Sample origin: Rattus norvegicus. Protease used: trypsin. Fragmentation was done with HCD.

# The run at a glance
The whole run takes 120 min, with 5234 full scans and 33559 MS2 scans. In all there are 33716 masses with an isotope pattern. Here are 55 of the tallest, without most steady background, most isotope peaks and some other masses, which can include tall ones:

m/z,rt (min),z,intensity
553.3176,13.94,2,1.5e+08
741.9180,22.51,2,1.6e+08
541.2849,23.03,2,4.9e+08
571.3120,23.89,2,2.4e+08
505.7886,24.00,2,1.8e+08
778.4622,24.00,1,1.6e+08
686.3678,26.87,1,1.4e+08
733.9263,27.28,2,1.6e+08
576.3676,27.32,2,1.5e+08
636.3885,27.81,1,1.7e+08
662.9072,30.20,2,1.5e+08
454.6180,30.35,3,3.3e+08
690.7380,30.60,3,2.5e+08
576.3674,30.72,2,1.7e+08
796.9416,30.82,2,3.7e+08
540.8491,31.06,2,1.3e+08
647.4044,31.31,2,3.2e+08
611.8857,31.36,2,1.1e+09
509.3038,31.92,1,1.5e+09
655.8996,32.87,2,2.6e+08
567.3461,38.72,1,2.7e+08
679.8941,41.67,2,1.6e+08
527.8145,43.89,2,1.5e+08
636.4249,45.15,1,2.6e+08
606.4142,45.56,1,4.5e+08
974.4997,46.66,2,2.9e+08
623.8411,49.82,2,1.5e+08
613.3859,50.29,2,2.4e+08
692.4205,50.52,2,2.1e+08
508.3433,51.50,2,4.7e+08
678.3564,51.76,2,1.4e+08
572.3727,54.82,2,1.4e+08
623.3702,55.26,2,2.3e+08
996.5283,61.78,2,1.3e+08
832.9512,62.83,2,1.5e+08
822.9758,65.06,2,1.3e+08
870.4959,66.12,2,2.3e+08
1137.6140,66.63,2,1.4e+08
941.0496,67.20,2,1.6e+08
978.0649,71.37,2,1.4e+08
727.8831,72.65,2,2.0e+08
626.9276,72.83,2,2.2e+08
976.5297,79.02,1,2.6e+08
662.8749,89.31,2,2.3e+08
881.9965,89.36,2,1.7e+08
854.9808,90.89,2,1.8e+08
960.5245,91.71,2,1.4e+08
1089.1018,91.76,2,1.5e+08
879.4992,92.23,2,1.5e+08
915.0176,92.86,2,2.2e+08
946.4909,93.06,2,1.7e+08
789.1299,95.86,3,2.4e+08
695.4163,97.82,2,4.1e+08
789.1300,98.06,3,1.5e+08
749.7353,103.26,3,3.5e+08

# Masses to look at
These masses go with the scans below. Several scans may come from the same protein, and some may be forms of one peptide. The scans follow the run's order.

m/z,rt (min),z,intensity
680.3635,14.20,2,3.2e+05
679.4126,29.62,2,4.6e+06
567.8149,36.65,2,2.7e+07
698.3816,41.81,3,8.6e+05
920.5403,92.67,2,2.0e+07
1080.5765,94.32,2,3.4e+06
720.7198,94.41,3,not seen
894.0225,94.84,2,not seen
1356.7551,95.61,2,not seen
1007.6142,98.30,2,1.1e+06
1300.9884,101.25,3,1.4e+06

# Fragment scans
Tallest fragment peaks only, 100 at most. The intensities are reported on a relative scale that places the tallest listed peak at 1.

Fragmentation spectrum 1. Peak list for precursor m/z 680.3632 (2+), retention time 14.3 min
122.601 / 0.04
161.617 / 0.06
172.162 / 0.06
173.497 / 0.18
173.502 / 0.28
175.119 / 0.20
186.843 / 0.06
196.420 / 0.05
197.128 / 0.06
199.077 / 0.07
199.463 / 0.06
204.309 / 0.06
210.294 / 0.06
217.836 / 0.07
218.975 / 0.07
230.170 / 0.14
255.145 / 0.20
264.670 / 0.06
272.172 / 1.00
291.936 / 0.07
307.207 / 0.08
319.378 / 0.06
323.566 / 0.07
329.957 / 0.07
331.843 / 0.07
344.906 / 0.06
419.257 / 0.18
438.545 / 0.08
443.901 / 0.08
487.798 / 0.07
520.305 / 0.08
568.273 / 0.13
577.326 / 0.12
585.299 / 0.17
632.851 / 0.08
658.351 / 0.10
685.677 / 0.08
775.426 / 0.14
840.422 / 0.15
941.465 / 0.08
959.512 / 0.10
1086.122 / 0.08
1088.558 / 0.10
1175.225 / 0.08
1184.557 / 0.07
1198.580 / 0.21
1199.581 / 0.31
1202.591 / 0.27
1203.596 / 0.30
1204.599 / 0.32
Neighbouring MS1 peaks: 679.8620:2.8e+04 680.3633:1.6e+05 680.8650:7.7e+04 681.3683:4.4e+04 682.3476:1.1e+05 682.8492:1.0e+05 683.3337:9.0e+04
Ranking:
1. [TMTpro]-NTGPTPSEPR - very strong
From: Phosphatidylinositol 4,5-bisphosphate 5-phosphatase A (Inpp5j, Q9JMC1)
Matched peaks: y1 (175.119); y2 (272.172); y5 (585.299); y8 (840.422); y9 (941.465); b1 (419.257); b2 (520.305); b3 (577.326); b5 (775.426); b7 (959.512); b8 (1088.558); y2-NH3 (255.145); y5-NH3 (568.273)

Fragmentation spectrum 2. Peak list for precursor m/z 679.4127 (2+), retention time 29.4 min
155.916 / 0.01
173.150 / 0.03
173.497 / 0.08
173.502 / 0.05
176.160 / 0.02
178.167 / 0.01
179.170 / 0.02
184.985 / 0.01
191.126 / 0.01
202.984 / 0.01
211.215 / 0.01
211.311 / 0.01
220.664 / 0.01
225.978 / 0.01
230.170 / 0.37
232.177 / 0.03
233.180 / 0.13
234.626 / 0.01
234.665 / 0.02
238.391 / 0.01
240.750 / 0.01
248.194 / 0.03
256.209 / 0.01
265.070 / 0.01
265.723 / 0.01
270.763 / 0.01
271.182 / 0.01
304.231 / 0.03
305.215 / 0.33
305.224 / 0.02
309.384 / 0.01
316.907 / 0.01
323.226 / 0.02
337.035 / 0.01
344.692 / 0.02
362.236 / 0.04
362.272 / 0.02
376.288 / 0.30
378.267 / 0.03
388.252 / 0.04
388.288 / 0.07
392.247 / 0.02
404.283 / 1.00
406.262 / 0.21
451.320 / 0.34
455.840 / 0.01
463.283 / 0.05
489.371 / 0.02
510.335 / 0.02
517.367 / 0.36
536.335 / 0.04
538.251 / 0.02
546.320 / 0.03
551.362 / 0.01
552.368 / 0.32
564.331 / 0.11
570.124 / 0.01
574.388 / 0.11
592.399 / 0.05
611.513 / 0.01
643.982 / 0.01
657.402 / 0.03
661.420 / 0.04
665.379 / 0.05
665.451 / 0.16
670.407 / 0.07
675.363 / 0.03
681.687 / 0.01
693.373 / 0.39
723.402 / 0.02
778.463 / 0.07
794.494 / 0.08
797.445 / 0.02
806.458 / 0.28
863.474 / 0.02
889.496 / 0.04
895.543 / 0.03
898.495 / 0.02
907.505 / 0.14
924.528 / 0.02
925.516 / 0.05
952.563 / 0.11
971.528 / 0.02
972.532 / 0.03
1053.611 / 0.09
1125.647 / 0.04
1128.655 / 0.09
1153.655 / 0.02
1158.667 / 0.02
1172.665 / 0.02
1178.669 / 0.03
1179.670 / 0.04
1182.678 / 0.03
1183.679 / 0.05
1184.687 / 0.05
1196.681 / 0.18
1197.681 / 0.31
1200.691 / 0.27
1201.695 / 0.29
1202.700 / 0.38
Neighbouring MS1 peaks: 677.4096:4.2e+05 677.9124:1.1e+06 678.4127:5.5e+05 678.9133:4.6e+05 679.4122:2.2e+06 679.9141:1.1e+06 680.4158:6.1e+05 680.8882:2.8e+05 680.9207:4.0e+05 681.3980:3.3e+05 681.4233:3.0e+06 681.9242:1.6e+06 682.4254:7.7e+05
Ranking:
1. [TMTpro]-TGTEITK[TMTpro] - very strong
From: Phosphoinositide phospholipase C (Plcl2, F1M324)
Matched peaks: y1 (451.320); y2 (552.368); y3 (665.451); y4 (794.494); y5 (895.543); y6 (952.563); b1 (406.262); b2 (463.283); b3 (564.331); b4 (693.373); b5 (806.458); b6 (907.505); b3-H2O (546.320); b4-H2O (675.363); b6-H2O (889.496); a1 (378.267); a3 (536.335); a4 (665.379); a5 (778.463); parent-H2O++ (670.407); intact tag (305.215)

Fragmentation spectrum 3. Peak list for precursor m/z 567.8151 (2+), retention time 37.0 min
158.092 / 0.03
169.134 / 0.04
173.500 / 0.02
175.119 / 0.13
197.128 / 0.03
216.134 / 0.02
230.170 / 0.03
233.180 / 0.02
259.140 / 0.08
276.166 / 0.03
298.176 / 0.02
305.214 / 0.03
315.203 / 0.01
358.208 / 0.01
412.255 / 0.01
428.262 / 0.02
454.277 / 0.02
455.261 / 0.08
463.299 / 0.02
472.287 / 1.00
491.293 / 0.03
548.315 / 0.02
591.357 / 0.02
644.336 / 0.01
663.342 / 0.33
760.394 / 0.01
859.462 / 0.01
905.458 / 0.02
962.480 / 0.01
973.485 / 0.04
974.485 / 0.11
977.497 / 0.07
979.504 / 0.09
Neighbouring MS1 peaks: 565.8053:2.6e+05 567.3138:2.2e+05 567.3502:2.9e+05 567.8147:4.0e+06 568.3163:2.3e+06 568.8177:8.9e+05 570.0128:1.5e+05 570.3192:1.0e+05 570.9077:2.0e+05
Ranking:
1. [TMTpro]-WGDPVTR - very strong
From: Vesicle-fusing ATPase (Nsf, Q9QUL6)
Matched peaks: y1 (175.119); y2 (276.166); y4 (472.287); y6 (644.336); b1 (491.293); b2 (548.315); b3 (663.342); b4 (760.394); b5 (859.462); y1-NH3 (158.092); y2-NH3 (259.140); y3-NH3 (358.208); y4-H2O (454.277); y4-NH3 (455.261); a1 (463.299); int. PV-CO (169.134); int. PV (197.128); int. PVT (298.176); intact tag (305.214)

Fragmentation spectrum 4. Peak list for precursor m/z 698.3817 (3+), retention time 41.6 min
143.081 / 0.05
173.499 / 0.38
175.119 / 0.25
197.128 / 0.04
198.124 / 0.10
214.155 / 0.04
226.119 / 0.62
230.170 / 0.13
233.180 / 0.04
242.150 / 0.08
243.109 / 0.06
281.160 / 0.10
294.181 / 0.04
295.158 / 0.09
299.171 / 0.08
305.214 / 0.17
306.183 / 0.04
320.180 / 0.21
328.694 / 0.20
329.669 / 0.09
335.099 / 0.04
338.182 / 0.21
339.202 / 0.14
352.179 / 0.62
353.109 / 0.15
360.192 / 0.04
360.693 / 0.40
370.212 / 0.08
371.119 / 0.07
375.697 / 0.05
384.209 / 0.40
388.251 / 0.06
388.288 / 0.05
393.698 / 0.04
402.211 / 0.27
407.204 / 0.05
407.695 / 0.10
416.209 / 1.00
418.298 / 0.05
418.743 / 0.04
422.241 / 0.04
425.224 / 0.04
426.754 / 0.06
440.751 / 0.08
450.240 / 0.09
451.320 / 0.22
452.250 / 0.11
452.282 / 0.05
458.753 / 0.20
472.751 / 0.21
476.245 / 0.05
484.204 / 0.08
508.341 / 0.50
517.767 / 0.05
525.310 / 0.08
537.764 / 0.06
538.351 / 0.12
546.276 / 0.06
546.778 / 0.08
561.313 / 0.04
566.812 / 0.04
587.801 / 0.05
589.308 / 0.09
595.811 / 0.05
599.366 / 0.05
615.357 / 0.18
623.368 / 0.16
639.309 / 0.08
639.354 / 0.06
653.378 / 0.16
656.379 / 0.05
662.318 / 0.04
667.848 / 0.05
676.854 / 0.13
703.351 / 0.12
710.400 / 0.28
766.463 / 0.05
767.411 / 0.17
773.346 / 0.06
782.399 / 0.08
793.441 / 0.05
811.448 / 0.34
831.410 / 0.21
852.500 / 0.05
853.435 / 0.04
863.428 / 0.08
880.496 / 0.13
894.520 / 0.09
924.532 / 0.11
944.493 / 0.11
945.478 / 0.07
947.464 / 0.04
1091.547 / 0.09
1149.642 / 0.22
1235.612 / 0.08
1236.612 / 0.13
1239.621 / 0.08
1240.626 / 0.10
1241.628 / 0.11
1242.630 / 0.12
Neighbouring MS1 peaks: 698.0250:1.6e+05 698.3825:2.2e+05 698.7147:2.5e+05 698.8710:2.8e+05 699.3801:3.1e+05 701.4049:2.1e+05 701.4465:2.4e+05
Ranking:
1. [TMTpro]-M[Oxidation]HNQIPQITSDGK[TMTpro] - very strong
From: ATP-dependent RNA helicase DDX1 (Ddx1, Q641Y8)
Matched peaks: y1 (451.320); y2 (508.341); y3 (623.368); y4 (710.400); y5 (811.448); y6 (924.532); y8 (1149.642); b1 (452.250); b2 (589.308); b2++ (295.158); b3 (703.351); b3++ (352.179); b4 (831.410); b4++ (416.209); b5 (944.493); b5++ (472.751); y5-H2O (793.441); y8-NH3++ (566.812); b2-CH4SO (525.310); b3-CH4SO (639.354); b4-CH4SO (767.411); b4-H2O++ (407.204); b4-NH3++ (407.695); b5-CH4SO (880.496); a2 (561.313); int. QIP (339.202); intact tag (305.214)

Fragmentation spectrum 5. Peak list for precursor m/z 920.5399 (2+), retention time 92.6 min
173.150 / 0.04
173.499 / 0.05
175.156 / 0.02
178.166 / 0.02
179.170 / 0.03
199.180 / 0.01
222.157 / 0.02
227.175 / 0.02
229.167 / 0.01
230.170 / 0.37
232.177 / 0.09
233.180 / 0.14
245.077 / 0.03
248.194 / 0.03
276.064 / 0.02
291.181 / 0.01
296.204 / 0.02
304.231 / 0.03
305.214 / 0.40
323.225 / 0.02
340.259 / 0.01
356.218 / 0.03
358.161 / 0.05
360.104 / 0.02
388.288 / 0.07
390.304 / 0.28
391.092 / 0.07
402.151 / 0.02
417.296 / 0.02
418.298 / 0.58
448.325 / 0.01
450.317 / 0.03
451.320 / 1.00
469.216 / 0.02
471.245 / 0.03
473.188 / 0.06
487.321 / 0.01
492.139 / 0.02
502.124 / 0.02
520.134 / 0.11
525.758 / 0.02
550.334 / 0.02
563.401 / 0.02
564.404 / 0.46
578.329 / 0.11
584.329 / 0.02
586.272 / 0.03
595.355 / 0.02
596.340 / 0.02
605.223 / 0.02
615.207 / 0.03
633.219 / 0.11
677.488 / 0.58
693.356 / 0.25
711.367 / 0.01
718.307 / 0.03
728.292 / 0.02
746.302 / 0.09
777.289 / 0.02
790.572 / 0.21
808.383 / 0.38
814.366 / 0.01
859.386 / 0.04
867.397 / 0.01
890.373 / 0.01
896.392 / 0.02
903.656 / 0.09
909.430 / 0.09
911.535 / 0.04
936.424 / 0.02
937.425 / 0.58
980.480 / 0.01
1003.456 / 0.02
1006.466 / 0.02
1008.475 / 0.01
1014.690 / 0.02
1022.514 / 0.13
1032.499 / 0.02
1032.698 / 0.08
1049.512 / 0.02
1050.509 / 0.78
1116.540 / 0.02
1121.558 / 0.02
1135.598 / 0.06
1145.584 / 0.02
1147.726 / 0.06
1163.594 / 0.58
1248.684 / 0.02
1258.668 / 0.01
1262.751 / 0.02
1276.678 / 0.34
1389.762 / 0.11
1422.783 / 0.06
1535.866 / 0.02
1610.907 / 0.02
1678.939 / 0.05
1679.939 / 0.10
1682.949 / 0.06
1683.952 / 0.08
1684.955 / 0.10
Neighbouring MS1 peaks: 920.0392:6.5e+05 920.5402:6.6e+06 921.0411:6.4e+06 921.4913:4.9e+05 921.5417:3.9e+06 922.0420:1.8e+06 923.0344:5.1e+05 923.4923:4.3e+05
Ranking:
1. [TMTpro]-IC[Carbamidomethyl]DDELILIK[TMTpro] - very strong
From: T-complex protein 1 subunit alpha (Tcp1, P28480)
Matched peaks: y1 (451.320); y2 (564.404); y3 (677.488); y4 (790.572); y5 (903.656); y6 (1032.698); y7 (1147.726); y8 (1262.751); y9 (1422.783); b1 (418.298); b2 (578.329); b3 (693.356); b4 (808.383); b5 (937.425); b6 (1050.509); b7 (1163.594); b8 (1276.678); b9 (1389.762); y6-H2O (1014.690); b6-H2O (1032.499); b7-H2O (1145.584); b8-H2O (1258.668); a1 (390.304); a2 (550.334); a5 (909.430); a6 (1022.514); a7 (1135.598); a8 (1248.684); parent-H2O++ (911.535); int. LI-CO (199.180); int. LI (227.175); int. DE (245.077); int. C[Carbamidomethyl]D (276.064); int. LIL (340.259); int. ELI (356.218); int. DEL (358.161); int. DDE (360.104); int. C[Carbamidomethyl]DD (391.092); int. DELI (471.245); int. DDEL (473.188); int. C[Carbamidomethyl]DDE (520.134); intact tag (305.214)

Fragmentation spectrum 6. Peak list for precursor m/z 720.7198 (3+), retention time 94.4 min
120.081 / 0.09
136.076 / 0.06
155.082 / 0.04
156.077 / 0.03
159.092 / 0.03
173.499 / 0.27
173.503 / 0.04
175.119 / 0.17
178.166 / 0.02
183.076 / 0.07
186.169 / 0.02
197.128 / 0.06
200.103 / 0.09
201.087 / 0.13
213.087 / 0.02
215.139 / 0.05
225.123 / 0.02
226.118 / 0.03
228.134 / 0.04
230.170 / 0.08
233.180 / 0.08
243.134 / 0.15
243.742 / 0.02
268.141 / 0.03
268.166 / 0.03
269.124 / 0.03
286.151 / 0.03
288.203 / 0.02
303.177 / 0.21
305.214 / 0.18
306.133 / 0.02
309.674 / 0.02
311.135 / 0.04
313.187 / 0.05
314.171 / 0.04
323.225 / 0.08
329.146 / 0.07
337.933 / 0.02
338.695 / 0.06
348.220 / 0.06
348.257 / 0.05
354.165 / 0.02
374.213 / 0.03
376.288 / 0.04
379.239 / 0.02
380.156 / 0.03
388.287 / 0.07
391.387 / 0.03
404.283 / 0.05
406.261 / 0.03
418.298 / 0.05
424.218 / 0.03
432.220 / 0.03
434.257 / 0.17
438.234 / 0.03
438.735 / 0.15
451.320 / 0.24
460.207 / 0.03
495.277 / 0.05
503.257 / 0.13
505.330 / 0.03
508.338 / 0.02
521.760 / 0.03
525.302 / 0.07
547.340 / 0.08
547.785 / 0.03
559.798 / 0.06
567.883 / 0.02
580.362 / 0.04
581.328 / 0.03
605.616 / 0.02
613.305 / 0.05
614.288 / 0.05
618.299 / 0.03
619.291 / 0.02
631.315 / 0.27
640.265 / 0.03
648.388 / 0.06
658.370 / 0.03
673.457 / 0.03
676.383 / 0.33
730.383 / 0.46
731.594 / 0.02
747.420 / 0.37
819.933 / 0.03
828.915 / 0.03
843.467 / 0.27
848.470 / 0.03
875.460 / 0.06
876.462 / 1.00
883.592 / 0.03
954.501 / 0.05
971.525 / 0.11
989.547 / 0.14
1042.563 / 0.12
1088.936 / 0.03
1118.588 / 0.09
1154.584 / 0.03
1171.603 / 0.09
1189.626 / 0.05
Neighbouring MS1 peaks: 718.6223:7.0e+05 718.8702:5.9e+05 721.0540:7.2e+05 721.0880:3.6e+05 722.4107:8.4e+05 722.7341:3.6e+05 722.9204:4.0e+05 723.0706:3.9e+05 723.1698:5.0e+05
Ranking:
1. [TMTpro]-ELEAELEAQLVQAEQR - very strong
From: Nuclear distribution protein nudE-like 1 (Ndel1, Q78PB6)
Matched peaks: y1 (175.119); y2 (303.177); y3 (432.220); y4 (503.257); y5 (631.315); y6 (730.383); y7 (843.467); y8 (971.525); y9 (1042.563); y10 (1171.603); b1 (434.257); b2 (547.340); b3 (676.383); b4 (747.420); b5 (876.462); b6 (989.547); b7 (1118.588); b8 (1189.626); y2-NH3 (286.151); y5-H2O (613.305); y5-NH3 (614.288); y8-NH3 (954.501); y10-NH3 (1154.584); b3-H2O (658.370); a1 (406.261); a3 (648.388); a5 (848.470); int. EA-H2O (183.076); int. AQ (200.103); int. EA (201.087); int. LE-CO (215.139); int. LE-H2O (225.123); int. VQ (228.134); int. LE (243.134); int. EAQ-H2O (311.135); int. AQL (313.187); int. LEA (314.171); int. EAQ (329.146); intact tag (305.214)

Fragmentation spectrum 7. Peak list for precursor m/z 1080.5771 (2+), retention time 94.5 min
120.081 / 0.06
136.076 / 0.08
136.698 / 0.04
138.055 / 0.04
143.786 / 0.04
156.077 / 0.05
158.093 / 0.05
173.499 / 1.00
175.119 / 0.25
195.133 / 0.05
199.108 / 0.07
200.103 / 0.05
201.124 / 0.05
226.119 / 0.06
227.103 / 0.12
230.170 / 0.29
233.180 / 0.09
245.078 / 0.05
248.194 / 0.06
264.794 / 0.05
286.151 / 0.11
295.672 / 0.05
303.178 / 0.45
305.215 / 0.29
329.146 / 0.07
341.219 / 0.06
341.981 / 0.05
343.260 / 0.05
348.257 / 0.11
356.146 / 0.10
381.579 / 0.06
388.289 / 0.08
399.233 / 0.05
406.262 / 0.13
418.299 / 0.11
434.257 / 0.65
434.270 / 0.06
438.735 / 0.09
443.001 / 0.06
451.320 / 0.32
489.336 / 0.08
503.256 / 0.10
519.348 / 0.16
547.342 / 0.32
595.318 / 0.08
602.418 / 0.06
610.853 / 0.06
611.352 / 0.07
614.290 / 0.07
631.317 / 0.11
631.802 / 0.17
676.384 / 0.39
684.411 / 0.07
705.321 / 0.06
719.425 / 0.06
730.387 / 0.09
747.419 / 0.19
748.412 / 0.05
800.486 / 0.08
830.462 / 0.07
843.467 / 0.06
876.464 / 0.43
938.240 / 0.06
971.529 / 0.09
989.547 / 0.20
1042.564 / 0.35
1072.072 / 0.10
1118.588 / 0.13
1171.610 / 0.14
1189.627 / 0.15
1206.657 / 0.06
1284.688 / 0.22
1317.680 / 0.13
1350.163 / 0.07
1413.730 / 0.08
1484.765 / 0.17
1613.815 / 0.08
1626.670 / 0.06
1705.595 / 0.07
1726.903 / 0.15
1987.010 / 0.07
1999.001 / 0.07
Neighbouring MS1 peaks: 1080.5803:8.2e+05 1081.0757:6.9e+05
Same neutral mass as scan 6, at another charge and at about the same time. Recurring here: that scan's y2, y4, y5, y6, y7, y8, y9 and y10.
Ranking:
1. [TMTpro]-ELEAELEAQLVQAEQR - very strong
From: Nuclear distribution protein nudE-like 1 (Ndel1, Q78PB6)
Matched peaks: y1 (175.119); y2 (303.178); y4 (503.256); y5 (631.317); y6 (730.387); y7 (843.467); y8 (971.529); y9 (1042.564); y10 (1171.610); y11 (1284.688); y12 (1413.730); y13 (1484.765); y14 (1613.815); y15 (1726.903); b1 (434.257); b2 (547.342); b3 (676.384); b4 (747.419); b5 (876.464); b6 (989.547); b7 (1118.588); b8 (1189.627); b9 (1317.680); y1-NH3 (158.093); y2-NH3 (286.151); y5-NH3 (614.290); a1 (406.262); a2 (519.348); a4 (719.425); parent-NH3++ (1072.072); int. AQ (200.103); int. EAQ (329.146); int. QLV (341.219); intact tag (305.215)

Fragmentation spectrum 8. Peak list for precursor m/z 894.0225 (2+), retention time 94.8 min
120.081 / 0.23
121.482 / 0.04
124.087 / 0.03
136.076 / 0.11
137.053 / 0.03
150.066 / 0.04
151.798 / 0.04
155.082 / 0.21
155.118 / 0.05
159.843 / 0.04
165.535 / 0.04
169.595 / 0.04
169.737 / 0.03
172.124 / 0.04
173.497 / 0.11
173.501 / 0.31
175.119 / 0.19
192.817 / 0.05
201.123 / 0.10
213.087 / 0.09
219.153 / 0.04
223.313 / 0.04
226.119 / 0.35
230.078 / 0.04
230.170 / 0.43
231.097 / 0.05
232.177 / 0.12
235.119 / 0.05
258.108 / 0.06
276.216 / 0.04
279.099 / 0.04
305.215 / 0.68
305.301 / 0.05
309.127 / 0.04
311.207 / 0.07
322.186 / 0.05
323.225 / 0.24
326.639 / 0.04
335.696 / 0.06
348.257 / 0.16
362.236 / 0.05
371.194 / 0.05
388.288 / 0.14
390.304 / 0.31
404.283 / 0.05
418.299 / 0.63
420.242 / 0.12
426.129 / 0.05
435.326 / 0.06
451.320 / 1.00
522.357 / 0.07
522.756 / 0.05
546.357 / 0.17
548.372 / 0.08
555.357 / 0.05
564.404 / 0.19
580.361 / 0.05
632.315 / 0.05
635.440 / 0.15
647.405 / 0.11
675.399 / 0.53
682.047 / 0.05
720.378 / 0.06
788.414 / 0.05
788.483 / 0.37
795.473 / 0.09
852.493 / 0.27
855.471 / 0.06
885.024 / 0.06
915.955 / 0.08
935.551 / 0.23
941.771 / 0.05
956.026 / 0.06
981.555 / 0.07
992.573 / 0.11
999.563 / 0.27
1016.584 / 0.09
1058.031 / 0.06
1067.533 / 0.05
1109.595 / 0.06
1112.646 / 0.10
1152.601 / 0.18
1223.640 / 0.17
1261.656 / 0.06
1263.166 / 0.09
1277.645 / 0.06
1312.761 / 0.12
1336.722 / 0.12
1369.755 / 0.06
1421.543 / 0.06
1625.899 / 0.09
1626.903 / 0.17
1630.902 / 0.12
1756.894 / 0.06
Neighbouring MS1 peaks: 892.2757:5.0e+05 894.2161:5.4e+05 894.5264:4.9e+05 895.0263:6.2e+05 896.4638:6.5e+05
Ranking:
1. [TMTpro]-LQELFGC[Carbamidomethyl]AIK[TMTpro] - very strong
From: Arginine--tRNA ligase, cytoplasmic (Rars1, P40329)
Matched peaks: y1 (451.320); y2 (564.404); y3 (635.440); y4 (795.473); y5 (852.493); y6 (999.563); y7 (1112.646); y9 (1369.755); b1 (418.299); b2 (546.357); b3 (675.399); b4 (788.483); b5 (935.551); b6 (992.573); b7 (1152.601); b8 (1223.640); b9 (1336.722); a1 (390.304); a3 (647.405); parent-H2O++ (885.024); int. QE (258.108); int. QEL (371.194); imm F (120.081); intact tag (305.215)

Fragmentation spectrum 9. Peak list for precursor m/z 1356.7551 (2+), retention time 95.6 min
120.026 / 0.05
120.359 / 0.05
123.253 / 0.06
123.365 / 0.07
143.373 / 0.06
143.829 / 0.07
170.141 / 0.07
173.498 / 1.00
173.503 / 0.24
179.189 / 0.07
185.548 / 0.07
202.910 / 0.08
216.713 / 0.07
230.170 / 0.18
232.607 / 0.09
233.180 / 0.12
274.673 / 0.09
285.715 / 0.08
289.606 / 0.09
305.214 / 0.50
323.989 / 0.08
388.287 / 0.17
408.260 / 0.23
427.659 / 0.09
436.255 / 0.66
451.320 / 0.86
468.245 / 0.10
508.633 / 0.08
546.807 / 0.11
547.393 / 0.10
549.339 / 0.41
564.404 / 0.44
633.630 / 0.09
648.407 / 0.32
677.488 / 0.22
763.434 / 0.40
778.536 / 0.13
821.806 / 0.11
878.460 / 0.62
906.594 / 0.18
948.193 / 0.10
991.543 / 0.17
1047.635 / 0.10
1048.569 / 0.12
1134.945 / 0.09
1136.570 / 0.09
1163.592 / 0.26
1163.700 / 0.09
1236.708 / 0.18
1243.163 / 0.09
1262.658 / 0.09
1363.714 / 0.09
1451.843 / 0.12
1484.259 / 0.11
Ranking:
1. [TMTpro]-MLVDDIGDVTITNDGATILK[TMTpro] - very strong
From: T-complex protein 1 subunit alpha (Tcp1, P28480)
Matched peaks: y1 (451.320); y2 (564.404); y3 (677.488); y4 (778.536); y6 (906.594); y9 (1236.708); b1 (436.255); b2 (549.339); b3 (648.407); b4 (763.434); b5 (878.460); b6 (991.543); b7 (1048.569); b8 (1163.592); b9 (1262.658); b10 (1363.714); a1 (408.260); intact tag (305.214)

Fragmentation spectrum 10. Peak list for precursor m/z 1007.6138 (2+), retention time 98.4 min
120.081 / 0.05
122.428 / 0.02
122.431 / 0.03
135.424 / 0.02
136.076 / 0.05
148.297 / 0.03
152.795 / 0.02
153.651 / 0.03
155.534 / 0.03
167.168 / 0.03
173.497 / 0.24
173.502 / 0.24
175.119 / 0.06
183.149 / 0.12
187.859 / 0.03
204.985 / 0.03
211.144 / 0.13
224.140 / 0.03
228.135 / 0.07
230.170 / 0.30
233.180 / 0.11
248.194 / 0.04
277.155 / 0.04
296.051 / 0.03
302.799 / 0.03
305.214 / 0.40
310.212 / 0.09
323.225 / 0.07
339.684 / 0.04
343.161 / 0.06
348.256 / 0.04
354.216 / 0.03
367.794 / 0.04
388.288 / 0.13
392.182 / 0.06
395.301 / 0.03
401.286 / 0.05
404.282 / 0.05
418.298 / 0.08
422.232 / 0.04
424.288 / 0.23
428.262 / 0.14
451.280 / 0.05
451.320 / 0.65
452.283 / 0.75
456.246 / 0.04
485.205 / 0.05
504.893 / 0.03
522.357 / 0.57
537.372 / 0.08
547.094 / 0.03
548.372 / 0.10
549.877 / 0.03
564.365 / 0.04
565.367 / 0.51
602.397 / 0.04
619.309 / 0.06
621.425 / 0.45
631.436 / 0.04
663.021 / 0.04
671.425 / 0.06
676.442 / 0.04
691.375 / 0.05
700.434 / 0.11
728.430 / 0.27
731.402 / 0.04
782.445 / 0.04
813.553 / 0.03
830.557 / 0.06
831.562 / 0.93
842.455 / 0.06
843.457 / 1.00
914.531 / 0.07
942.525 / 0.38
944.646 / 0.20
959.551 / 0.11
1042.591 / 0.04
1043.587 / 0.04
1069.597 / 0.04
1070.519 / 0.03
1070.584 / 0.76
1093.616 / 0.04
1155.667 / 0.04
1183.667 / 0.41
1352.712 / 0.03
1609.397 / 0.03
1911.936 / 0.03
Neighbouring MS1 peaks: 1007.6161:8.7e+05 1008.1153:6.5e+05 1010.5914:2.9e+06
Ranking:
1. [TMTpro]-FLYDVQLPIVAK[TMTpro] - very strong
From: Monofunctional C1-tetrahydrofolate synthase, mitochondrial (Mthfd1l, B2GUZ3)
Matched peaks: y1 (451.320); y2 (522.357); y3 (621.425); y5 (831.562); y6 (944.646); b1 (452.283); b2 (565.367); b3 (728.430); b4 (843.457); b5 (942.525); b6 (1070.584); b7 (1183.667); a1 (424.288); a2 (537.372); a3 (700.434); a5 (914.531); a6 (1042.591); a7 (1155.667); int. LP-CO (183.149); int. LP (211.144); int. VQ (228.135); int. LY (277.155); int. PIV (310.212); int. DVQ (343.161); int. LYD (392.182); int. DVQL (456.246); imm F (120.081); imm Y (136.076); intact tag (305.214); a6 isotope (1043.587)

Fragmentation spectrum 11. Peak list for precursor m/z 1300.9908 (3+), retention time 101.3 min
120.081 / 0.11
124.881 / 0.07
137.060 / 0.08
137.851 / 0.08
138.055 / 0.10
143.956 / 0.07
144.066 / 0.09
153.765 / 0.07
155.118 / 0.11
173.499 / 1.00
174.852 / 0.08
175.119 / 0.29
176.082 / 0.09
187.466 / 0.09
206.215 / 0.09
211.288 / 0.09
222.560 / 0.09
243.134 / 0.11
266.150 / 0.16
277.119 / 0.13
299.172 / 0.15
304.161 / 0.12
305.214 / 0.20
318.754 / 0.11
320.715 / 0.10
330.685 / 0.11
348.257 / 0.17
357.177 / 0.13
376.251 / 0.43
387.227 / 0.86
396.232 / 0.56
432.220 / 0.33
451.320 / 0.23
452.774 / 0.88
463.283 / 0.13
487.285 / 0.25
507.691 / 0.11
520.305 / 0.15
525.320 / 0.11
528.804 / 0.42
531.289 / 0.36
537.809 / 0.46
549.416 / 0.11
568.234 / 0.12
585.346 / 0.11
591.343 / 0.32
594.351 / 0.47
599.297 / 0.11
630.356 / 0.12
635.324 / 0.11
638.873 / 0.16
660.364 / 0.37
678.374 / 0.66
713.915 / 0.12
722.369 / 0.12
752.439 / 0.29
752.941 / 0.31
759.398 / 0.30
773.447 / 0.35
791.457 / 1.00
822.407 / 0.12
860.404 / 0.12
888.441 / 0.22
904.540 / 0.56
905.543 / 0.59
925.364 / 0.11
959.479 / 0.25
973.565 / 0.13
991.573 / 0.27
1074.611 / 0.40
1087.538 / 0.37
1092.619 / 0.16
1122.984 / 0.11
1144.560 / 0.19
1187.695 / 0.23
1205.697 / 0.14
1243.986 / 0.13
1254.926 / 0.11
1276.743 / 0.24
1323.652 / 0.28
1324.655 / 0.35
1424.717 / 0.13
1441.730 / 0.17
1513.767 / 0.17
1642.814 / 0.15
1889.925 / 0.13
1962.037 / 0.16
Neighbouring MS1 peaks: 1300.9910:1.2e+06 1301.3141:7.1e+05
Ranking:
1. [TMTpro]-ASGASILSTLANLEGEETFEATM[Oxidation]LGQAEEVVQER - strong
From: T-complex protein 1 subunit alpha (Tcp1, P28480)
Matched peaks: y1 (175.119); y2 (304.161); y3 (432.220); y4 (531.289); y4++ (266.150); y5 (630.356); y6 (759.398); y7 (888.441); y8 (959.479); y9 (1087.538); y10 (1144.560); b1 (376.251); b2 (463.283); b3 (520.305); b4 (591.343); b5 (678.374); b6 (791.457); b7 (904.540); b8 (991.573); b9 (1092.619); b10 (1205.697); b11 (1276.743); y13-CH4SO (1441.730); y17-CH4SO (1889.925); b5-H2O (660.364); b6-H2O (773.447); b8-H2O (973.565); b9-H2O (1074.611); b10-H2O (1187.695); a1 (348.257); int. LE (243.134); int. FE (277.119); int. LAN (299.172); int. NLE (357.177); imm F (120.081); intact tag (305.214); b7 isotope (905.543)

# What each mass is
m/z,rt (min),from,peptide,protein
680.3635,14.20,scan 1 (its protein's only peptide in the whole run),[TMTpro]-NTGPTPSEPR,Inpp5j (rests on one peptide)
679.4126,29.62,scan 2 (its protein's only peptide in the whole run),[TMTpro]-TGTEITK[TMTpro],Plcl2 (rests on one peptide)
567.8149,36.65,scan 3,[TMTpro]-WGDPVTR,Nsf
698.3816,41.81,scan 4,[TMTpro]-M[Oxidation]HNQIPQITSDGK[TMTpro],Ddx1
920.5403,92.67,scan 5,[TMTpro]-IC[Carbamidomethyl]DDELILIK[TMTpro],Tcp1
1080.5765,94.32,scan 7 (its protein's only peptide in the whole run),[TMTpro]-ELEAELEAQLVQAEQR,Ndel1 (rests on one peptide)
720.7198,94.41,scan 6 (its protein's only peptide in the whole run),[TMTpro]-ELEAELEAQLVQAEQR,Ndel1 (rests on one peptide)
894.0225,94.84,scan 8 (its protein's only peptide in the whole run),[TMTpro]-LQELFGC[Carbamidomethyl]AIK[TMTpro],Rars1 (rests on one peptide)
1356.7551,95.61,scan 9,[TMTpro]-MLVDDIGDVTITNDGATILK[TMTpro],Tcp1
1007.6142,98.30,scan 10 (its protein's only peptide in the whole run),[TMTpro]-FLYDVQLPIVAK[TMTpro],Mthfd1l (rests on one peptide)
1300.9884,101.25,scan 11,[TMTpro]-ASGASILSTLANLEGEETFEATM[Oxidation]LGQAEEVVQER,Tcp1

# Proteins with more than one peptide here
- Scans 5, 9 and 11: 3 peptides of T-complex protein 1 subunit alpha (Tcp1, P28480). These scans cover residues 44-63 and 322-365 of its 556 residues.